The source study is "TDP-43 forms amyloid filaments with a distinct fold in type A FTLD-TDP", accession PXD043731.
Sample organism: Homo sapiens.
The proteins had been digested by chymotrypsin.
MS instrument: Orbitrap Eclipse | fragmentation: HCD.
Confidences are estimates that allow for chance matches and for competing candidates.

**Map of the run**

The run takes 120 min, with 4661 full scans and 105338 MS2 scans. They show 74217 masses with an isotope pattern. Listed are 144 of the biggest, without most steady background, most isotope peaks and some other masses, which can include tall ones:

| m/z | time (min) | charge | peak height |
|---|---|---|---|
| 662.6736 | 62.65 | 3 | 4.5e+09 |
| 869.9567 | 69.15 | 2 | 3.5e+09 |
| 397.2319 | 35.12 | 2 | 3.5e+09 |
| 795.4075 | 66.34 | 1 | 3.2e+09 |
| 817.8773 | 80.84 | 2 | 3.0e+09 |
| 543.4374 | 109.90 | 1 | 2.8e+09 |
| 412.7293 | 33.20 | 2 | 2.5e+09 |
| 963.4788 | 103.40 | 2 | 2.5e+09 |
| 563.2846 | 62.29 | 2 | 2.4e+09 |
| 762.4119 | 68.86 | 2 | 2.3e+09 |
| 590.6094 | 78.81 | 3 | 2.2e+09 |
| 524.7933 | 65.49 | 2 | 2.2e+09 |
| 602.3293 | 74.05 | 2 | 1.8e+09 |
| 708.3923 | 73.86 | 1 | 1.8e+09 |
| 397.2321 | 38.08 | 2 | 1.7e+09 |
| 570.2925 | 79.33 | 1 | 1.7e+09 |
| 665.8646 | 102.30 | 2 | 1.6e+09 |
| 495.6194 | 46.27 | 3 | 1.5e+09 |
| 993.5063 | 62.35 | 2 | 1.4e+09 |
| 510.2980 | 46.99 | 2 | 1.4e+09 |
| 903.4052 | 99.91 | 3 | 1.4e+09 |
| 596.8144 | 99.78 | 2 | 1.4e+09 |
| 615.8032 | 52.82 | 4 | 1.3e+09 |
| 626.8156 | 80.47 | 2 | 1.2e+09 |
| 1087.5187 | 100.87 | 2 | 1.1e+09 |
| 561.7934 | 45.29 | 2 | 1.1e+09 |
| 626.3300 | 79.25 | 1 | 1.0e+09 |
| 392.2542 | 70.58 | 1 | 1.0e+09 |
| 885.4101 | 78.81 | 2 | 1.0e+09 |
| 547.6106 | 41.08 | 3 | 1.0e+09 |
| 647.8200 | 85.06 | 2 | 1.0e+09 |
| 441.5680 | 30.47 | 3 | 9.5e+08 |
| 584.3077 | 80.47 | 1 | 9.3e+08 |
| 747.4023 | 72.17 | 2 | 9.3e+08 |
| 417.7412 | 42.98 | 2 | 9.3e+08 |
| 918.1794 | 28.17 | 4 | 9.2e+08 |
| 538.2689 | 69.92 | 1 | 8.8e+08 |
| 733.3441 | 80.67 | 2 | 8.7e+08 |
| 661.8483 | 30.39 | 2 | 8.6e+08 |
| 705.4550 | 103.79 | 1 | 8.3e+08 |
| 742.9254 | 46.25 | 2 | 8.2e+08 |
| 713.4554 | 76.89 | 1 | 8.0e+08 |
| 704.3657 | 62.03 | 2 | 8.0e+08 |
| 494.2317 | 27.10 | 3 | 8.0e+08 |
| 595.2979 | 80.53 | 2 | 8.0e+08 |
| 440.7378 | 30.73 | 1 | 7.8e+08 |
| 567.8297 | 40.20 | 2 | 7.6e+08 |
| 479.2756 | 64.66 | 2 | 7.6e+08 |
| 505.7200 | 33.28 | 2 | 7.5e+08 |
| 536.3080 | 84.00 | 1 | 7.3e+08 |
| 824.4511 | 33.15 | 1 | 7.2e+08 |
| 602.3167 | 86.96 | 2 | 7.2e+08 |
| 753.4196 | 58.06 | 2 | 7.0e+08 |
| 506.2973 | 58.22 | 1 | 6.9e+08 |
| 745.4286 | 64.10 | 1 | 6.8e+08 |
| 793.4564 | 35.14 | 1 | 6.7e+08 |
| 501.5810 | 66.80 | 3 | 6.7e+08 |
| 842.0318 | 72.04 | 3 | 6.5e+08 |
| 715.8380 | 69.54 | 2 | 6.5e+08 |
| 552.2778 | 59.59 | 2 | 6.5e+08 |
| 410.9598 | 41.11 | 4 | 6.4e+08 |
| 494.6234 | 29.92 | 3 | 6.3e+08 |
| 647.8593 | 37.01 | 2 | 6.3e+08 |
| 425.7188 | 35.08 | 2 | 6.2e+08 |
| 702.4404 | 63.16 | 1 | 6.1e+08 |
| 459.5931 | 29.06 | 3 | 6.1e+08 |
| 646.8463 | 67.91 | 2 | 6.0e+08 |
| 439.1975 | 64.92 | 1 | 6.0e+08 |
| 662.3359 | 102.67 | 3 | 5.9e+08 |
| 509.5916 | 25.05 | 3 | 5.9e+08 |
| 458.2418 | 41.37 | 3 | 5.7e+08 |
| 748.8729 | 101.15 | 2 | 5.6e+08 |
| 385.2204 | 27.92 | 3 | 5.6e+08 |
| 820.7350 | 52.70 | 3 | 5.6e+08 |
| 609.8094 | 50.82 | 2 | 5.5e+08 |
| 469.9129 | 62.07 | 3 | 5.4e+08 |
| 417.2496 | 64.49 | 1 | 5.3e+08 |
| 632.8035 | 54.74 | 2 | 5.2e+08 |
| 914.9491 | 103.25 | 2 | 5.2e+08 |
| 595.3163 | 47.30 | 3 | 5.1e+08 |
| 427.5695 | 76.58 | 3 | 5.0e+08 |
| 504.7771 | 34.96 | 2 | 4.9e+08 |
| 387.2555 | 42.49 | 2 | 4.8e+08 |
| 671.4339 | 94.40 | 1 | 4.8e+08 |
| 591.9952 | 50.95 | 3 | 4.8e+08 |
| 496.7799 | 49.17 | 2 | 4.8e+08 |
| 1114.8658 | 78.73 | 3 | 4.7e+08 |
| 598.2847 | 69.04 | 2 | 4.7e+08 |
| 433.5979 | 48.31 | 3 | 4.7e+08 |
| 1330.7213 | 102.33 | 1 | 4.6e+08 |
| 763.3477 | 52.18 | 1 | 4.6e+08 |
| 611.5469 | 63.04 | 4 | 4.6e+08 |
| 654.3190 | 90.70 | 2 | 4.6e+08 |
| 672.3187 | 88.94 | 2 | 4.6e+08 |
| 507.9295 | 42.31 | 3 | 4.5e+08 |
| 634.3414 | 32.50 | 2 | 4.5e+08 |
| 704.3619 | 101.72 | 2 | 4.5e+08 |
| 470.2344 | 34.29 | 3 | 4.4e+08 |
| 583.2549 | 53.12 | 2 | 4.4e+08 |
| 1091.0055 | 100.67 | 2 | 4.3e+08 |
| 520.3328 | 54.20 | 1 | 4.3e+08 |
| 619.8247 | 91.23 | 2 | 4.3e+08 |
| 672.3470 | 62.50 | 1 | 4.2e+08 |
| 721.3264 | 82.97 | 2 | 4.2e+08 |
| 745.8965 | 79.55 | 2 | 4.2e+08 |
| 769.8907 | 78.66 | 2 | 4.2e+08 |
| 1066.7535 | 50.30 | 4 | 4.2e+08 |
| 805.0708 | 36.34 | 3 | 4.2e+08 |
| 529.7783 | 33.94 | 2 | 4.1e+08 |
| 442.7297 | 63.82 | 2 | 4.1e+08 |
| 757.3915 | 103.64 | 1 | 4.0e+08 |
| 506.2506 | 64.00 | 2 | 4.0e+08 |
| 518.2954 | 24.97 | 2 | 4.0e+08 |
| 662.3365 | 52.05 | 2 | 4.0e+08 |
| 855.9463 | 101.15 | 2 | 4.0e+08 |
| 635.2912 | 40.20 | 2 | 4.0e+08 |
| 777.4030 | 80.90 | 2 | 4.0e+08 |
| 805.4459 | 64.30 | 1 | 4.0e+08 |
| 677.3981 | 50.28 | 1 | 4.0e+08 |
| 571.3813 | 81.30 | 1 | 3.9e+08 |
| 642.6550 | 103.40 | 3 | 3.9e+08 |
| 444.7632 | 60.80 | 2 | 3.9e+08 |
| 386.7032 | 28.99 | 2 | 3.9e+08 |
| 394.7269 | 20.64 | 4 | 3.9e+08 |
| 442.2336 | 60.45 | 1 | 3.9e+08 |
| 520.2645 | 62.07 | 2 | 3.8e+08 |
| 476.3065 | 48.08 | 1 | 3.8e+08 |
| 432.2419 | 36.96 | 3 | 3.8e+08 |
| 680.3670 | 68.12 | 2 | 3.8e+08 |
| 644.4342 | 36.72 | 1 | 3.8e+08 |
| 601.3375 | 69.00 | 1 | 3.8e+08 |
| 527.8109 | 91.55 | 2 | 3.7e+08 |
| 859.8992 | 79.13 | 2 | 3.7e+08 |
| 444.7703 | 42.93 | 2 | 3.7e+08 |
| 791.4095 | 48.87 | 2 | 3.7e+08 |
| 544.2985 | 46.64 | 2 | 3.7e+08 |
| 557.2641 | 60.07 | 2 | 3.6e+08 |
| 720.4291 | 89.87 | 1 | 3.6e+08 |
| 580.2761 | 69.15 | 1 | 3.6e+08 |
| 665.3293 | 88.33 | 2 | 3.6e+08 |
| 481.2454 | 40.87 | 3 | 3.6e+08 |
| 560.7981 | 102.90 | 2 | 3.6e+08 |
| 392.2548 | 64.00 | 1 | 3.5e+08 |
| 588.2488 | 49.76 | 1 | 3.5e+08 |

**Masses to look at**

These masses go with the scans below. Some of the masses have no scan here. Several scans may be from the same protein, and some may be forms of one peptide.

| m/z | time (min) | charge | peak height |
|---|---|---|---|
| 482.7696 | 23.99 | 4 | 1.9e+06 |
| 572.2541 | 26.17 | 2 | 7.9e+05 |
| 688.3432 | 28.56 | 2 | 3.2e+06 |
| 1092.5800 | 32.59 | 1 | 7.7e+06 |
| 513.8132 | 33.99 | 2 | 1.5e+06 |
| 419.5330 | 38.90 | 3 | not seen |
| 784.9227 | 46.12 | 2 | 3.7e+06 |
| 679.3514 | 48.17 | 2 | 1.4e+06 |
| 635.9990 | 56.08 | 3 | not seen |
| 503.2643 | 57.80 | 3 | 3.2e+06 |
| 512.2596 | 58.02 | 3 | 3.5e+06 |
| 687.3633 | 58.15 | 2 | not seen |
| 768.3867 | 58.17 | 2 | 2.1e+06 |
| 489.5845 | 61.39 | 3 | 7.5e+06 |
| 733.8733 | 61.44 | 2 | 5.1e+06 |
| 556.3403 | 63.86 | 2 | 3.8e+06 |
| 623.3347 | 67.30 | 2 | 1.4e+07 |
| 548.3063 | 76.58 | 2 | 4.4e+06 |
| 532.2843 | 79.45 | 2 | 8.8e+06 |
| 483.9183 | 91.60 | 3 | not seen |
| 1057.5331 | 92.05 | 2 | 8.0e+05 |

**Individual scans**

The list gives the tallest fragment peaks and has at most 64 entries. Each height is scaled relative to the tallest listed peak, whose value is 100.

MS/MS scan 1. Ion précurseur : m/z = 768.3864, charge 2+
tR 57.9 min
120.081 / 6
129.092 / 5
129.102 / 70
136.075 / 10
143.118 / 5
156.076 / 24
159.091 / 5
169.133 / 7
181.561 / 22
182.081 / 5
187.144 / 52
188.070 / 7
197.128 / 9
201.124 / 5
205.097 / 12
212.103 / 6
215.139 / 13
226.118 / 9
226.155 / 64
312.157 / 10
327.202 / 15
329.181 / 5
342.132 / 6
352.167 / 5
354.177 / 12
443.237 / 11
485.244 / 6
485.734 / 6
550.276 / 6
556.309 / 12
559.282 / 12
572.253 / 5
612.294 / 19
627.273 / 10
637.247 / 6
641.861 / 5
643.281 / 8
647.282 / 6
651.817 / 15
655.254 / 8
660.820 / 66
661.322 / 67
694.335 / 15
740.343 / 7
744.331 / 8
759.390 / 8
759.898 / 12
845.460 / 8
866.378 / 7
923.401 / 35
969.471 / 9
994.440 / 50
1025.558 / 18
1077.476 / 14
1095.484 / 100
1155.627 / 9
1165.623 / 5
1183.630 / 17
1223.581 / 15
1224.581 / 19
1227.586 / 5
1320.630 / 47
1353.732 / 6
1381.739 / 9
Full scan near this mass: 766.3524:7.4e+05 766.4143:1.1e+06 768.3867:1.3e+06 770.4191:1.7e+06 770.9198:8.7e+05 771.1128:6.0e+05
Ions assigned: 1095.484 (y(10)); 661.322 (y(12)^2+ iso1); 660.820 (y(12)^2+); 226.155 (int(PK)); 187.144 (a(2)); 994.440 (y(9)); 1320.630 (y(12)); 923.401 (y(8)); 612.294 (y(11)^2+); 1224.581 (y(11) iso1); 1223.581 (y(11)); 327.202 (int(PKT)); 651.817 (y(12)-18^2+); 694.335 (y(5)); 1077.476 (y(10)-18); 215.139 (b(2)); 205.097 (y(1)); 197.128 (b(2)-18); 866.378 (y(7)); 120.081 (Imm-F); 159.091 (Imm-W); 352.167 (y(2))
Match: TLPKTAGGDRADFW via the M+1 peak, probability 99%
Protein: Tight junction protein 1 (TJP1, Q07157)

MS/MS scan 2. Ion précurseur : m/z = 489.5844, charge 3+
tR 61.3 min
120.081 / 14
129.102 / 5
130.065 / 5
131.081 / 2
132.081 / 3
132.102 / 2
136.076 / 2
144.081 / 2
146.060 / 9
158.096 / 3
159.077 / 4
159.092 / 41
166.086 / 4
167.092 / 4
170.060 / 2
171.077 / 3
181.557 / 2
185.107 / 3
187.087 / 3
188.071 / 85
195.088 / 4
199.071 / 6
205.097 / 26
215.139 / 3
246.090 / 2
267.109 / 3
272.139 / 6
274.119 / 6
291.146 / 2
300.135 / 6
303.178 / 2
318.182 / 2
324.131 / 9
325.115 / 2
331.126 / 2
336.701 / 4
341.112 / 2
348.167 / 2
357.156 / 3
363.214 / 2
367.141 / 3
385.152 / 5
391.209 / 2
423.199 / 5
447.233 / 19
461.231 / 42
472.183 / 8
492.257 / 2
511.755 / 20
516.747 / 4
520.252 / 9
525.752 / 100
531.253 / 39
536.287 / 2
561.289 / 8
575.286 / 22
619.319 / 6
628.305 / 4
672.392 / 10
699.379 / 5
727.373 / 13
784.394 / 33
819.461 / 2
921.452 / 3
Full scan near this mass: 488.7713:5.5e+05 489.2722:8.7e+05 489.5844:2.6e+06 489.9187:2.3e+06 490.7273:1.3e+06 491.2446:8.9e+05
Ions assigned: 525.752 (b(10)^2+); 461.231 (b(9)^2+); 159.092 (Imm-W); 531.253 (b(5)); 784.394 (b(8)); 205.097 (y(1)); 575.286 (b(11)^2+); 727.373 (b(7)); 520.252 (int(PVGHE)); 324.131 (int(GHE)); 619.319 (int(PVGHEV)); 699.379 (a(7)); 423.199 (int(VGHE)); 159.077 (int(SA)); 516.747 (b(10)-18^2+); 167.092 (int(GH-28)); 628.305 (b(6)); 195.088 (int(GH)); 267.109 (int(HE)); 187.087 (y(1)-18); 921.452 (b(9)); 131.081 (int(SA-28)); 391.209 (int(PVGH)); 318.182 (y(2))
Match: RSATDPVGHEVIW, probability 99%
Protein: F-box only protein 41 (FBXO41, Q8TF61)

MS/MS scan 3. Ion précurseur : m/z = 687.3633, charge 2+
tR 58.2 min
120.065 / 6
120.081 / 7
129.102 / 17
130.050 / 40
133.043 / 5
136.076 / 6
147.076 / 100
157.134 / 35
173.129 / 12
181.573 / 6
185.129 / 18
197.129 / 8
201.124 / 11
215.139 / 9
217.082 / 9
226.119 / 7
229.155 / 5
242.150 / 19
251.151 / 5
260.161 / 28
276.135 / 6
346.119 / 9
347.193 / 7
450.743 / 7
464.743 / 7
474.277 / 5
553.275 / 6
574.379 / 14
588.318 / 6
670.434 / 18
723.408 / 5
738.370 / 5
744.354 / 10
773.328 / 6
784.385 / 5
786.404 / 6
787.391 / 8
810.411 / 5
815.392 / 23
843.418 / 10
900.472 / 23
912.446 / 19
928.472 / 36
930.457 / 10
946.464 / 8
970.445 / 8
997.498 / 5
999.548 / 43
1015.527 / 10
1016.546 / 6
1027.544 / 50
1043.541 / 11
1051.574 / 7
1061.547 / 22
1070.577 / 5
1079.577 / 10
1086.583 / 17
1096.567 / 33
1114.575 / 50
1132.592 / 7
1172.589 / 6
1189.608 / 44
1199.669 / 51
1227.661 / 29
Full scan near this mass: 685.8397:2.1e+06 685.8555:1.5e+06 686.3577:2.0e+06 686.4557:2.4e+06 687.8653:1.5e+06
Ions assigned: 147.076 (y(1)); 1199.669 (a(12)); 1027.544 (b(10)); 1114.575 (b(11)); 1189.608 (y(11)); 999.548 (a(10)); 130.050 (y(1)-17); 928.472 (b(9)); 157.134 (a(2)); 1096.567 (b(11)-18); 1227.661 (b(12)); 260.161 (y(2)); 900.472 (a(9)); 815.392 (b(8)); 1061.547 (y(9)); 242.150 (b(3)); 185.129 (b(2)); 1086.583 (a(11)); 173.129 (int(SL-28)); 1043.541 (y(9)-18); 201.124 (int(SL)); 346.119 (int(GAGC(+57.02))); 787.391 (a(8)); 1132.592 (y(10)); 347.193 (y(3)); 464.743 (b(9)^2+); 1172.589 (y(11)-17); 133.043 (Imm-C(cam))
Match: ALGAGC(+57.02)REIVSLQ, probability 99%
Protein: F-box only protein 41 (FBXO41, Q8TF61)

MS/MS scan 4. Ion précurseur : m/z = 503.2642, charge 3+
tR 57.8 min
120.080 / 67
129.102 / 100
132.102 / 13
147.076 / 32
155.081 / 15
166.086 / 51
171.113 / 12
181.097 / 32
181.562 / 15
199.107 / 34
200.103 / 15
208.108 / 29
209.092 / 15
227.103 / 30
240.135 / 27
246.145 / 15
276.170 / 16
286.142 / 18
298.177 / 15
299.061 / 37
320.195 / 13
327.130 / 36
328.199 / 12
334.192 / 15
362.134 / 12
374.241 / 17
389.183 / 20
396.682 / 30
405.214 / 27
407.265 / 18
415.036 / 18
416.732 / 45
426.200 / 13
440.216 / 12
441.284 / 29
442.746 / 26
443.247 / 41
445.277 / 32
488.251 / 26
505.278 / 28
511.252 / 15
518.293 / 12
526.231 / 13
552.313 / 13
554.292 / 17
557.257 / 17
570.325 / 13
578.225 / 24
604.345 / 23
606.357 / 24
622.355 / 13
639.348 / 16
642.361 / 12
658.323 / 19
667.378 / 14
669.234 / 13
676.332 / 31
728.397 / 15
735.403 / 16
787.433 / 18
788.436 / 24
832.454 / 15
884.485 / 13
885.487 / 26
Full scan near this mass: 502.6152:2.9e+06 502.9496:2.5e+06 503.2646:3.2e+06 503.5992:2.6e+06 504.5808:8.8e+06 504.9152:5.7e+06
Ions assigned: 120.080 (Imm-F); 166.086 (y(1)); 416.732 (y(7)^2+); 676.332 (b(6)); 441.284 (int(AQKL)); 405.214 (b(3)); 606.357 (y(5)); 658.323 (b(6)-18); 407.265 (y(3)); 554.292 (int(PEAQK)); 735.403 (y(6)); 276.170 (b(2)); 832.454 (y(7)); 667.378 (int(PEAQKL)); 426.200 (int(PEAQ)); 518.293 (y(4)-17); 328.199 (int(AQK))
Match: FKEPSSPEAQKLF, probability 99%
Protein: F-box only protein 41 (FBXO41, Q8TF61)

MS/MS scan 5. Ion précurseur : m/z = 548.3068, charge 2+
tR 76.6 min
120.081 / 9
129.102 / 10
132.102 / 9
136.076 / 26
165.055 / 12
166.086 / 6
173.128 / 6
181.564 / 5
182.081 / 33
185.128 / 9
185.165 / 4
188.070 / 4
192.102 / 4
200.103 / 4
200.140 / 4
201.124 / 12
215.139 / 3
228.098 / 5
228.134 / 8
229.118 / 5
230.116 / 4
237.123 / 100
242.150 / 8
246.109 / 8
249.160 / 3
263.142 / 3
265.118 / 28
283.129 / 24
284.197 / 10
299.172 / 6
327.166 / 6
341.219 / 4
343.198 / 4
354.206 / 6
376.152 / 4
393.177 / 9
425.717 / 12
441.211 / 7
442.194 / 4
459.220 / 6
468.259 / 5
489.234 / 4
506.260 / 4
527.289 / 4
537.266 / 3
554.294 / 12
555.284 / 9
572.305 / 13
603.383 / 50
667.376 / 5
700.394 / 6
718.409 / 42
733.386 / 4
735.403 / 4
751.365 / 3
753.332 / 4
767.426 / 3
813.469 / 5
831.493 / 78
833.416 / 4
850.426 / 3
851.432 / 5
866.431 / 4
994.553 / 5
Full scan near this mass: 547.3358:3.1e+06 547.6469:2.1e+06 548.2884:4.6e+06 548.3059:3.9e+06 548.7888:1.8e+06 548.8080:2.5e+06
Ions assigned: 237.123 (a(2)); 831.493 (y(7)); 603.383 (y(5)); 718.409 (y(6)); 265.118 (b(2)); 136.076 (Imm-Y); 201.124 (int(LD-28)); 132.102 (y(1)); 700.394 (y(6)-18); 994.553 (y(8)); 851.432 (b(7)); 229.118 (int(LD)); 833.416 (b(7)-18); 215.139 (int(TL))
Match: TYLDTRTLL, probability 99%
Protein: F-box only protein 41 (FBXO41, Q8TF61)

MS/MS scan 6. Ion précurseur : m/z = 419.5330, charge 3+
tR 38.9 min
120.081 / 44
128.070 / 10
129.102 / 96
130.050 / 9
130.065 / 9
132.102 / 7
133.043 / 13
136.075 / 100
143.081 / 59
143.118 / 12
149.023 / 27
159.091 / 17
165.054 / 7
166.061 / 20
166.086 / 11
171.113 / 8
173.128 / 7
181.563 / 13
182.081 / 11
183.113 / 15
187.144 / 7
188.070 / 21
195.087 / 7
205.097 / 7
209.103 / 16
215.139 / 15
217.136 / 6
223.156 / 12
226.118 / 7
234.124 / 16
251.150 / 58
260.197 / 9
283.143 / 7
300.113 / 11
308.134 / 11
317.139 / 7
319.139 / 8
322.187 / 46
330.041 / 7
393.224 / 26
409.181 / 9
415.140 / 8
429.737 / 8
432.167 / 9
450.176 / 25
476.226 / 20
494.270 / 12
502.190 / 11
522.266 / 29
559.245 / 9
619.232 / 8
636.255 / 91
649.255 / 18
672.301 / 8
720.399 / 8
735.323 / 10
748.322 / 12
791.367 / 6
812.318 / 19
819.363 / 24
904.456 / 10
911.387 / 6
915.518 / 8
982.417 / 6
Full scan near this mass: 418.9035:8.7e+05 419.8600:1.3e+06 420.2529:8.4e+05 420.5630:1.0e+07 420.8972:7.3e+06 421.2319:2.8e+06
Ions assigned: 636.255 (y(4)); 251.150 (b(2)); 322.187 (b(3)); 522.266 (b(5)); 393.224 (b(4)); 476.226 (y(3)); 159.091 (Imm-W); 133.043 (Imm-C(cam)); 223.156 (a(2)); 494.270 (a(5)); 735.323 (y(5)); 409.181 (int(HAAE)); 432.167 (int(C(+57.02)RD)); 619.232 (y(4)-17); 205.097 (y(1))
Match: LHAAEVC(+57.02)RDW, probability 99%
Protein: F-box only protein 41 (FBXO41, Q8TF61)

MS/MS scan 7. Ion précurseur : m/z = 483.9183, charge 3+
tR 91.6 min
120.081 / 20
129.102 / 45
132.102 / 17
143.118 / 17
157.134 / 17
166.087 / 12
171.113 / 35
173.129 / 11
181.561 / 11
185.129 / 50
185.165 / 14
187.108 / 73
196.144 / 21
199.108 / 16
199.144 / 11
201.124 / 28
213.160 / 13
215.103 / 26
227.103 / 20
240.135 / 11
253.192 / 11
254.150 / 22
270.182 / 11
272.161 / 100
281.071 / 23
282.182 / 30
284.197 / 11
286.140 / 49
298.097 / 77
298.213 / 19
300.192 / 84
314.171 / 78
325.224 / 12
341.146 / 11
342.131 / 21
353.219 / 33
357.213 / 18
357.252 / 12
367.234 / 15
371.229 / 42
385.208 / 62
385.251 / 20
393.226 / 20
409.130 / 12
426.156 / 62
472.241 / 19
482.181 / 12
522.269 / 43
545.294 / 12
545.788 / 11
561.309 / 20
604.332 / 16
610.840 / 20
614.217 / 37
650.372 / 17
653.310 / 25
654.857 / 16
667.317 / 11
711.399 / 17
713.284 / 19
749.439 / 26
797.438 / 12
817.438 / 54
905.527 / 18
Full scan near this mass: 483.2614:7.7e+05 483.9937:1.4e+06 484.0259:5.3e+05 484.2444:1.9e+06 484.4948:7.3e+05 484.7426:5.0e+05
Ions assigned: 522.269 (y(4)); 171.113 (a(2)); 653.310 (y(5)); 393.226 (y(3)); 120.081 (Imm-F); 199.108 (b(2)); 166.087 (y(1)); 797.438 (b(7)); 270.182 (b(5)^2+)
Match: TPKVLEEMEARF, probability 90%
Protein: Protein lin-7 homolog A (LIN7A, O14910)

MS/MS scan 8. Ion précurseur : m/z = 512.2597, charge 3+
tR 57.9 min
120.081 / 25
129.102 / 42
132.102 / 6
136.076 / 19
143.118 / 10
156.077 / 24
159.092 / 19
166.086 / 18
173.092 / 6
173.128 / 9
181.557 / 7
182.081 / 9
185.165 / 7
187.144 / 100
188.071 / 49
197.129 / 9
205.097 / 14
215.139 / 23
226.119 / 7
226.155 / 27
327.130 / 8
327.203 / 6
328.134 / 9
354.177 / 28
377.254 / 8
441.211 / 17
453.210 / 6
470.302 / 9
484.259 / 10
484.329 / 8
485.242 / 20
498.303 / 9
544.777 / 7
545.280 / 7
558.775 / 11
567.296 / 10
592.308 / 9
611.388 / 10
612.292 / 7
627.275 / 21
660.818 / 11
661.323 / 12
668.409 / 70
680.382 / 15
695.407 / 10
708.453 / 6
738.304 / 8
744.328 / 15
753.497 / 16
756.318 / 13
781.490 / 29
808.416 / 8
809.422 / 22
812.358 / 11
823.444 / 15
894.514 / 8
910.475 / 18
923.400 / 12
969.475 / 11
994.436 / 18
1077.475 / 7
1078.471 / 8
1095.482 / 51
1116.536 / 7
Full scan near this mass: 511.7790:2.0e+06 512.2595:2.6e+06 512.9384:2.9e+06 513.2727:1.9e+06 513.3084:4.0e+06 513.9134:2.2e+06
Ions assigned: 187.144 (a(2)); 1095.482 (y(10)); 120.081 (Imm-F); 215.139 (b(2)); 159.092 (Imm-W); 994.436 (y(9)); 205.097 (y(1)); 923.400 (y(8)); 661.323 (y(12)^2+ iso1); 660.818 (y(12)^2+); 592.308 (b(12)^2+); 197.129 (b(2)-18); 1078.471 (y(10)-18 iso1); 1077.475 (y(10)-18); 612.292 (y(11)^2+); 327.203 (int(PKT))
Match: TLPKTAGGDRADFW, probability 99%
Protein: Tight junction protein 1 (TJP1, Q07157)
Probably mixed in: VRELLGLEDASPTH [z=3] - 156.077 (y(1)); 354.177 (y(3)); 441.211 (y(4)); 498.303 (b(4)); 611.388 (b(5)); 627.275 (y(6)); 668.409 (b(6)); 756.318 (y(7)); 781.490 (b(7))

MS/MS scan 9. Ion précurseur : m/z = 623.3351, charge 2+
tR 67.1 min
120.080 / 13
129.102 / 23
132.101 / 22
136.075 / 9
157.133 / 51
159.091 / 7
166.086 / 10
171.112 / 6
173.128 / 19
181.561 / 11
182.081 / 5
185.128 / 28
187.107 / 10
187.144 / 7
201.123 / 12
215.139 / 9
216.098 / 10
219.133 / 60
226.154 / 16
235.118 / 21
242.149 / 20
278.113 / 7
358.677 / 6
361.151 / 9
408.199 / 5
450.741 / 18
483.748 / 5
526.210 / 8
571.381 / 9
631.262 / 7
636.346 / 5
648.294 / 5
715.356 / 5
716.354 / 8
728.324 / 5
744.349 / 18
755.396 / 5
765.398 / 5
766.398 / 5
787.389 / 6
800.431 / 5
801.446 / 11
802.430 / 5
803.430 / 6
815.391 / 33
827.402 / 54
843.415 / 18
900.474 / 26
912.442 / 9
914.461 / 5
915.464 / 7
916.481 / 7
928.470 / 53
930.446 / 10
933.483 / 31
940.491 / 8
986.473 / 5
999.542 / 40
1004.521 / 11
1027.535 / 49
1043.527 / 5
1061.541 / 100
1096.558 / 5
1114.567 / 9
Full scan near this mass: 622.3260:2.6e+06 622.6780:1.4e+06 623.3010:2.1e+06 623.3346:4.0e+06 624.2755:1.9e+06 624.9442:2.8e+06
Relative to scan 3, this peptide measures about 128.06 Da lighter. The peaks in common include that scan's b(2), b(3), b(8), b(9), b(10) and b(11). Moved by the same mass: that scan's y(2) to 132.101 (y(1) here), y(3) to 219.133 (y(2) here), y(9) to 933.483 (y(8) here), y(10) to 1004.521 (y(9) here), y(11) to 1061.541 (y(10) here).
Ions assigned: 1061.541 (y(10)); 219.133 (y(2)); 928.470 (b(9)); 157.133 (a(2)); 1027.535 (b(10)); 999.542 (a(10)); 815.391 (b(8)); 933.483 (y(8)); 185.128 (b(2)); 900.474 (a(9)); 132.101 (y(1)); 242.149 (b(3)); 201.123 (y(2)-18); 1004.521 (y(9)); 187.107 (int(VS)); 1114.567 (b(11)); 915.464 (y(8)-18); 171.112 (int(LG)); 787.389 (a(8)); 408.199 (b(8)^2+); 1096.558 (b(11)-18); 1043.527 (y(10)-18)
Match: ALGAGC(+57.02)REIVSL, probability 99%
Protein: F-box only protein 41 (FBXO41, Q8TF61)

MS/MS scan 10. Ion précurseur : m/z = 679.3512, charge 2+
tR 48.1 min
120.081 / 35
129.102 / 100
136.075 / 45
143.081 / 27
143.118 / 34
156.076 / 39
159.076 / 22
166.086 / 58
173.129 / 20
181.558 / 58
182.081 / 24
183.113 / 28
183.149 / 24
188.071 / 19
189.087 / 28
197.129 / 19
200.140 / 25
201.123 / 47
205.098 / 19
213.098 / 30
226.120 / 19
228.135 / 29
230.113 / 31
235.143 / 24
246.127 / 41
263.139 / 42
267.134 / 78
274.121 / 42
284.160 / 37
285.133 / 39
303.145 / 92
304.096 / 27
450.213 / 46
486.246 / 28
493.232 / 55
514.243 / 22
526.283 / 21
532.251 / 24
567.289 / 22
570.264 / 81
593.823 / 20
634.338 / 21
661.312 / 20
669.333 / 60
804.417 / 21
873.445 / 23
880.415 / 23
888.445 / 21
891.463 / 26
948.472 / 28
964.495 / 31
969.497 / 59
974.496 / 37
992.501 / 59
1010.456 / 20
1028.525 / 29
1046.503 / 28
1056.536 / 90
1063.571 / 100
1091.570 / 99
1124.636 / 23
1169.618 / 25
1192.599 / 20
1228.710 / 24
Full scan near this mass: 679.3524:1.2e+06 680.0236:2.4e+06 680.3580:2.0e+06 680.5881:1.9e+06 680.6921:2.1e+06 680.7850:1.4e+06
Ions assigned: 1063.571 (a(11)); 1091.570 (b(11)); 1056.536 (y(10)); 267.134 (y(2)); 992.501 (b(10)); 969.497 (y(9)); 166.086 (y(1)); 284.160 (b(3)-18); 974.496 (b(10)-18); 120.081 (Imm-F); 189.087 (b(2)); 891.463 (b(9)); 1169.618 (y(11)); 873.445 (b(9)-18)
Match: STISGTRSTTVTF, probability 99%
Protein: SH3 and multiple ankyrin repeat domains protein 2 (SHANK2, Q9UPX8)

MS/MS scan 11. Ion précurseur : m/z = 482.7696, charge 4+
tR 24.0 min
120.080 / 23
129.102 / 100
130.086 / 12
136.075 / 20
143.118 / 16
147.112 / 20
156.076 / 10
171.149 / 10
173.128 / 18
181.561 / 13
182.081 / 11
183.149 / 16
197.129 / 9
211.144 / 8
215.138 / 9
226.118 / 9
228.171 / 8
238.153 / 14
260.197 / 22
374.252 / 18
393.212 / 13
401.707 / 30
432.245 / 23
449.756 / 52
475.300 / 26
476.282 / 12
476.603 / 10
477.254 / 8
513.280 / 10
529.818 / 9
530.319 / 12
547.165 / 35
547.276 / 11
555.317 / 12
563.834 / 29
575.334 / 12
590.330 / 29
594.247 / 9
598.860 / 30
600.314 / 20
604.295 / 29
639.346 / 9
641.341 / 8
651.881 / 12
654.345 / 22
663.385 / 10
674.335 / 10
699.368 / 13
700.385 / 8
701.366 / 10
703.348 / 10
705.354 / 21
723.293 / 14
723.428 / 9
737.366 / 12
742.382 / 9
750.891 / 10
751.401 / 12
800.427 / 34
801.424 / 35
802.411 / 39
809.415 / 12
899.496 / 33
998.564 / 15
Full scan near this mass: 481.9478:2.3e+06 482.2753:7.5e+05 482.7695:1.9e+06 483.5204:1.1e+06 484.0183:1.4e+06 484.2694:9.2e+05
Ions assigned: 129.102 (y(1)-18); 802.411 (y(7)); 801.424 (y(14)^2+); 401.707 (y(7)^2+); 590.330 (y(5)); 563.834 (b(10)^2+); 475.300 (y(4)); 705.354 (y(6)); 147.112 (y(1)); 374.252 (y(3)); 238.153 (y(4)^2+); 555.317 (b(10)-17^2+); 130.086 (y(1)-17); 750.891 (y(13)^2+); 701.366 (y(12)^2+); 742.382 (y(13)-17^2+); 211.144 (b(2)-17); 228.171 (b(2))
Match: KVVTVTRNLDPDDTARK, probability 99%
Protein: SH3 and multiple ankyrin repeat domains protein 2 (SHANK2, Q9UPX8)

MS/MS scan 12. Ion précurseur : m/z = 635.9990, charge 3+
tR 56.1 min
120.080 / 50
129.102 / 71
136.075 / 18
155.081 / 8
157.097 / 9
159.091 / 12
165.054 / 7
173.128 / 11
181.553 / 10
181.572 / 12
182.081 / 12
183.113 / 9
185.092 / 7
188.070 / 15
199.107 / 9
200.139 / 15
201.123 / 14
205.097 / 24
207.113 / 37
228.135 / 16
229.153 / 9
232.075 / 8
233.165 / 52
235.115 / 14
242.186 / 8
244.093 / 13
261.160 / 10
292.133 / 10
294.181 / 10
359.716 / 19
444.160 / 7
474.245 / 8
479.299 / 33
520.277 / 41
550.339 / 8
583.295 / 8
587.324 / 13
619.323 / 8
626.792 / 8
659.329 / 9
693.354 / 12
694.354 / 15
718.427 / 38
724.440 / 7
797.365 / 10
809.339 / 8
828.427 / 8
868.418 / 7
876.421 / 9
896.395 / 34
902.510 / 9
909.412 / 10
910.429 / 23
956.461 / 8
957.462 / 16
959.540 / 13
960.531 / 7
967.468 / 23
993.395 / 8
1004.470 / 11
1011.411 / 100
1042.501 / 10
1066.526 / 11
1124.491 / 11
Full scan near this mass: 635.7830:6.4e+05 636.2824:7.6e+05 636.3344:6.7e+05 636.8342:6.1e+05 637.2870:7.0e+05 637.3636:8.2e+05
Ions assigned: 120.080 (Imm-F); 718.427 (y(7)); 207.113 (a(2)); 479.299 (y(4)); 359.716 (y(7)^2+); 959.540 (y(10)); 1004.470 (b(10)); 902.510 (y(9)); 876.421 (b(8)); 550.339 (y(5)); 474.245 (int(PAAPH))
Match: SFQGKEQAAGPSPAAPHLL, probability 90%
Protein: F-box only protein 41 (FBXO41, Q8TF61)

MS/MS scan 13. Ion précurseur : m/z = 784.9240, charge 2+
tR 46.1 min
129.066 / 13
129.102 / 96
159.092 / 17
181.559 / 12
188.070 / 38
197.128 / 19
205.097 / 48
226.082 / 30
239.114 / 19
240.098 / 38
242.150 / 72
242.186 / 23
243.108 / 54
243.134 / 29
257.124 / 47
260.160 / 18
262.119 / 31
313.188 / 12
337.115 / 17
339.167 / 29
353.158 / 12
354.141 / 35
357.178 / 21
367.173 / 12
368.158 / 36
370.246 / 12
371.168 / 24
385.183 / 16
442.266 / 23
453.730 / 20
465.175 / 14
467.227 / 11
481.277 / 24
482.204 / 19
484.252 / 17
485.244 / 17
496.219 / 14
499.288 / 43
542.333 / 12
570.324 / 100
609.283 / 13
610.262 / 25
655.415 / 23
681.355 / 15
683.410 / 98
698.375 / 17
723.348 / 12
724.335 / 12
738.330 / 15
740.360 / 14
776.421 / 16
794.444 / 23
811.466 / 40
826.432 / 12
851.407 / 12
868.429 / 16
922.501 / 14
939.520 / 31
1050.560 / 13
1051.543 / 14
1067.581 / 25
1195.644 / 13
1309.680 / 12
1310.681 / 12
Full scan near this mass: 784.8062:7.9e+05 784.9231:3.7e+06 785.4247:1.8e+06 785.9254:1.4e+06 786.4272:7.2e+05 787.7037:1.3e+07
Ions assigned: 570.324 (b(6)); 683.410 (b(7)); 242.150 (b(3)); 499.288 (b(5)); 811.466 (b(8)); 939.520 (b(9)); 243.134 (y(2)-17); 1067.581 (b(10)); 371.168 (int(QQN)); 481.277 (b(5)-18); 442.266 (int(ALKE)); 655.415 (a(7)); 794.444 (b(8)-17); 357.178 (y(3)-17); 260.160 (y(2)); 484.252 (y(4)-18); 385.183 (int(QQQ)); 922.501 (b(9)-17); 1050.560 (b(10)-17); 1195.644 (b(11)); 129.066 (b(2)); 370.246 (b(4)); 1310.681 (y(11)-17); 1309.680 (b(12)); 313.188 (int(AIQ)); 542.333 (a(6))
Match: GALKEAIQQQQNQL, probability 99%
Protein: Tight junction protein 1 (TJP1, Q07157)

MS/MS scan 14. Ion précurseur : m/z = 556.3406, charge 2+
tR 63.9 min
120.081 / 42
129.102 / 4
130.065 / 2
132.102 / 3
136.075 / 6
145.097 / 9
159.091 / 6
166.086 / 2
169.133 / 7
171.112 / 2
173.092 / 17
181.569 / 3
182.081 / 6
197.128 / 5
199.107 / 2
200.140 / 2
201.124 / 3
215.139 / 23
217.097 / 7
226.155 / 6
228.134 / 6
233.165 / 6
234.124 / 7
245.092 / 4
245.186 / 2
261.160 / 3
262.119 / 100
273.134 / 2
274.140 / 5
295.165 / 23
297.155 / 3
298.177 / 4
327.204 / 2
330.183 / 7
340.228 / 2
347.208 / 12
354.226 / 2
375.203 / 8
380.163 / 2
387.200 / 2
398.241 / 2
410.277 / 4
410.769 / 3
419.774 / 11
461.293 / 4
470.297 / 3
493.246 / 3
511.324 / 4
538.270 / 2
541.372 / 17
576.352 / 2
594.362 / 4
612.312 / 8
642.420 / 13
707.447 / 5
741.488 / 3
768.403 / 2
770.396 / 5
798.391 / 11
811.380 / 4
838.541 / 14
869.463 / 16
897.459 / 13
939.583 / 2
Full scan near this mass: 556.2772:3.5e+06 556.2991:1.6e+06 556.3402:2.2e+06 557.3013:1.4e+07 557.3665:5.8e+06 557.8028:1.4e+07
Ions assigned: 173.092 (b(2)); 541.372 (y(5)); 838.541 (y(8)); 642.420 (y(6)); 419.774 (y(8)^2+); 145.097 (a(2)); 274.140 (b(3)); 594.362 (int(PVTPKA)); 298.177 (int(TPV)); 461.293 (y(9)-18^2+); 410.277 (int(PKAL)); 741.488 (y(7)); 470.297 (y(9)^2+); 132.102 (y(1)); 410.769 (y(8)-18^2+); 398.241 (int(TPKA)); 245.186 (y(2)); 939.583 (y(9)); 327.204 (int(TPK))
Match: TATPVTPKALL, probability 99%
Protein: F-box only protein 41 (FBXO41, Q8TF61)

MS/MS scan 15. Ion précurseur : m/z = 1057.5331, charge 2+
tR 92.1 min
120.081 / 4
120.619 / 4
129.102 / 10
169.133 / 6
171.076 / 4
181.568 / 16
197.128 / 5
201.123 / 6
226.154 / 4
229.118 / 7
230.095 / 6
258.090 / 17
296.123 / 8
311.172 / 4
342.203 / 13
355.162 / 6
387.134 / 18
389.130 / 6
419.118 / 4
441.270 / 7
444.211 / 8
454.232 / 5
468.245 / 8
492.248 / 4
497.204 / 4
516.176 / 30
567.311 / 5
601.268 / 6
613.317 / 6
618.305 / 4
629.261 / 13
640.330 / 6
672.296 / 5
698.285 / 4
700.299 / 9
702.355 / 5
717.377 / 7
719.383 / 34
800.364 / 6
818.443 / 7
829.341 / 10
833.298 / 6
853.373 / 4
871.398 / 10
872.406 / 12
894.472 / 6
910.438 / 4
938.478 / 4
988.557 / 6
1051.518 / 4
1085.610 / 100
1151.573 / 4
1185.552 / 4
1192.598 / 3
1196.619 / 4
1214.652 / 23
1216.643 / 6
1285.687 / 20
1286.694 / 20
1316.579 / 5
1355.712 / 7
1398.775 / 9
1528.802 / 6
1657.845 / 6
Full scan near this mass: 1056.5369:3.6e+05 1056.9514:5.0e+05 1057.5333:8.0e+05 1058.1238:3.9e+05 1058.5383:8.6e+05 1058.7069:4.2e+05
Ions assigned: 1085.610 (y(11)); 719.383 (y(7)); 516.176 (int(PC(+57.02)EE)); 1214.652 (y(12)); 1286.694 (y(13) iso1); 1285.687 (y(13)); 387.134 (int(PC(+57.02)E)); 629.261 (int(PC(+57.02)EEL)); 700.299 (int(PC(+57.02)EELA)); 1398.775 (y(14)); 355.162 (int(AEPG)); 201.123 (b(2)); 988.557 (y(10)); 702.355 (y(7)-17); 698.285 (b(6)-18); 311.172 (int(PAAA))
Match: SLPC(+57.02)EELAEPGLVPAAAARY, probability 90%
Protein: F-box only protein 41 (FBXO41, Q8TF61)

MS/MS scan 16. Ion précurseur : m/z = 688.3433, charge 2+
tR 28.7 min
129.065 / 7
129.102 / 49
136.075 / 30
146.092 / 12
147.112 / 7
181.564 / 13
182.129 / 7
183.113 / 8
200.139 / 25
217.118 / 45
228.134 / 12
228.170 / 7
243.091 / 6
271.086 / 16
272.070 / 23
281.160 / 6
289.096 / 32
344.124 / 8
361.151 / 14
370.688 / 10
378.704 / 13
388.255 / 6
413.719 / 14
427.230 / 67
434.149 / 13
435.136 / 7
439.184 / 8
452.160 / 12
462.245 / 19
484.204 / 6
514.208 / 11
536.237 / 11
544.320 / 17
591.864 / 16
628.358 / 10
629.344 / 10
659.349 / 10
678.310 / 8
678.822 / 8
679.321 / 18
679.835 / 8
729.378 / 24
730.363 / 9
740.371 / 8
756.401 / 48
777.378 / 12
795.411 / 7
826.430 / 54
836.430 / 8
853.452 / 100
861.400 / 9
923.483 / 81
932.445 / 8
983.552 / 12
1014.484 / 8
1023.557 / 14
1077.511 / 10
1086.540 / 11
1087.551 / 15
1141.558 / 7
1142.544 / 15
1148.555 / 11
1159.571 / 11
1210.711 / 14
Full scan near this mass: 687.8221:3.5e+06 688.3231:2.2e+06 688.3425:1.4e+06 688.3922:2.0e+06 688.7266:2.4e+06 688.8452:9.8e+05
Ions assigned: 217.118 (y(2)); 200.139 (a(2)); 1142.544 (b(10)-17); 228.134 (b(2)); 1148.555 (y(10)); 1159.571 (b(10)); 1077.511 (y(9)); 629.344 (b(6)-17); 628.358 (b(6)-18); 679.835 (precursor-17^2+); 1014.484 (b(9)-17); 1141.558 (b(10)-18); 281.160 (b(3)-18)
Match: QVAPLHPC(+57.02)QQPT, probability 60%; alternatively anything else, probability 40%
Protein: F-box only protein 41 (FBXO41, Q8TF61), if the peptide is right

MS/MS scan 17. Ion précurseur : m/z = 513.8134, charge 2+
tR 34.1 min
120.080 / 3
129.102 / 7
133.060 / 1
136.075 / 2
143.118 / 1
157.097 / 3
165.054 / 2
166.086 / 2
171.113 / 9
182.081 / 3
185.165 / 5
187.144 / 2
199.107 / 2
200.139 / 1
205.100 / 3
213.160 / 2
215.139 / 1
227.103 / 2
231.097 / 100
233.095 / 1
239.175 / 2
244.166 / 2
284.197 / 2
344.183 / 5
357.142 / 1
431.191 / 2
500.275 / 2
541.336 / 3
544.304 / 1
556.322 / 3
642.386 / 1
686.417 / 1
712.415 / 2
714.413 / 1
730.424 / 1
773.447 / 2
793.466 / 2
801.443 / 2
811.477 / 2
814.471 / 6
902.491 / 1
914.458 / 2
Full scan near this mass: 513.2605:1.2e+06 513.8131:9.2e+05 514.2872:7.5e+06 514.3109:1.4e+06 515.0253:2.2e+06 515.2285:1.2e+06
Ions assigned: 129.102 (y(1)-18); 814.471 (y(8)); 185.165 (a(2)); 541.336 (y(5)); 213.160 (b(2)); 244.166 (y(2)); 642.386 (y(6))
Match: VLTATPVTPK, probability 70%; alternatively anything else, probability 30%
Protein: F-box only protein 41 (FBXO41, Q8TF61), if the peptide is right

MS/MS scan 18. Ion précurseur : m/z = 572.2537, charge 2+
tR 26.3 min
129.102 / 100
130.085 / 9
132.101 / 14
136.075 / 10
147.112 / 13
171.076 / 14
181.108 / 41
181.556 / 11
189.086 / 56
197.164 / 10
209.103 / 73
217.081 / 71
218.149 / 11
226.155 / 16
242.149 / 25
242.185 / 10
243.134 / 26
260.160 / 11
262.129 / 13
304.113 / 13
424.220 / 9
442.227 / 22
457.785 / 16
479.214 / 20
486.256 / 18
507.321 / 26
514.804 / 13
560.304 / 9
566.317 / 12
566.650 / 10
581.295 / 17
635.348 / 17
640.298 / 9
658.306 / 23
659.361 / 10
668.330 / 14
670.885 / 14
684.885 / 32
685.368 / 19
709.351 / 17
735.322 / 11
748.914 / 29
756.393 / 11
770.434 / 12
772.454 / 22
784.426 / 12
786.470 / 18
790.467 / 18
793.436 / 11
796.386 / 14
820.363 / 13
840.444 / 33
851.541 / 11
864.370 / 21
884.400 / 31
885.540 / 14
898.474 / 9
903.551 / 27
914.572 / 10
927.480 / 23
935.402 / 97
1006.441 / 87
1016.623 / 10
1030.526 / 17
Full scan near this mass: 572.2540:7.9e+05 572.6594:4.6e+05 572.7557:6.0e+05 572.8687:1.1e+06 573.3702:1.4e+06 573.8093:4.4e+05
Ions assigned: 935.402 (y(7)); 1006.441 (y(8)); 209.103 (b(2)); 181.108 (a(2)); 864.370 (y(6)); 262.129 (b(3)-18); 735.322 (y(5))
Match: HAAEVC(+57.02)RDW, probability 98%
Protein: F-box only protein 41 (FBXO41, Q8TF61)

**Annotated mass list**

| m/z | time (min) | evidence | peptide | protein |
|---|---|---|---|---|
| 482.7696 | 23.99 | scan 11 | KVVTVTRNLDPDDTARK | SHANK2 |
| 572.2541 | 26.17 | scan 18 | HAAEVC(+57.02)RDW | FBXO41 |
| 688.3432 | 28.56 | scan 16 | QVAPLHPC(+57.02)QQPT (uncertain) | FBXO41, if the peptide is right |
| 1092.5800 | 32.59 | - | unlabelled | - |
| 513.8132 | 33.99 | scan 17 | VLTATPVTPK (uncertain) | FBXO41, if the peptide is right |
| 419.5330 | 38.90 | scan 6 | LHAAEVC(+57.02)RDW | FBXO41 |
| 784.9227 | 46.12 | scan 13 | GALKEAIQQQQNQL | TJP1 |
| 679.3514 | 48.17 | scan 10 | STISGTRSTTVTF | SHANK2 |
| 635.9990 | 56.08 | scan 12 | SFQGKEQAAGPSPAAPHLL | FBXO41 |
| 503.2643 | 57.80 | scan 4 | FKEPSSPEAQKLF | FBXO41 |
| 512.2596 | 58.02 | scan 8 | TLPKTAGGDRADFW | TJP1 |
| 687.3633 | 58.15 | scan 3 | ALGAGC(+57.02)REIVSLQ | FBXO41 |
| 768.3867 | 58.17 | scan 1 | TLPKTAGGDRADFW via the M+1 peak | TJP1 |
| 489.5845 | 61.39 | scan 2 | RSATDPVGHEVIW | FBXO41 |
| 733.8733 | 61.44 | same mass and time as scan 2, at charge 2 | RSATDPVGHEVIW | FBXO41 |
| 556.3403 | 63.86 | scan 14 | TATPVTPKALL | FBXO41 |
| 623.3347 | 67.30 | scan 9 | ALGAGC(+57.02)REIVSL | FBXO41 |
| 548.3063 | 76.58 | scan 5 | TYLDTRTLL | FBXO41 |
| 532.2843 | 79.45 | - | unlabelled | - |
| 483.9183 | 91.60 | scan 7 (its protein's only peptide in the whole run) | TPKVLEEMEARF | LIN7A (rests on one peptide) |
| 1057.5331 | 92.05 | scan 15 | SLPC(+57.02)EELAEPGLVPAAAARY | FBXO41 |

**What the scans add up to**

- Scans 1, 8 and 13: 2 peptides of Tight junction protein 1 (TJP1, Q07157). These scans cover residues 589-602 and 784-797 of its 1748 residues.
- Scans 2, 3, 4, 5, 6, 9, 12, 14, 15 and 18: 10 peptides of F-box only protein 41 (FBXO41, Q8TF61). These scans cover residues 88-106, 126-145, 562-579, 692-717, 803-813 and 835-847 of its 875 residues. Scans 16 and 17 may belong here too.
- Scans 10 and 11: 2 peptides of SH3 and multiple ankyrin repeat domains protein 2 (SHANK2, Q9UPX8). These scans cover residues 715-731 and 1666-1678 of its 1849 residues.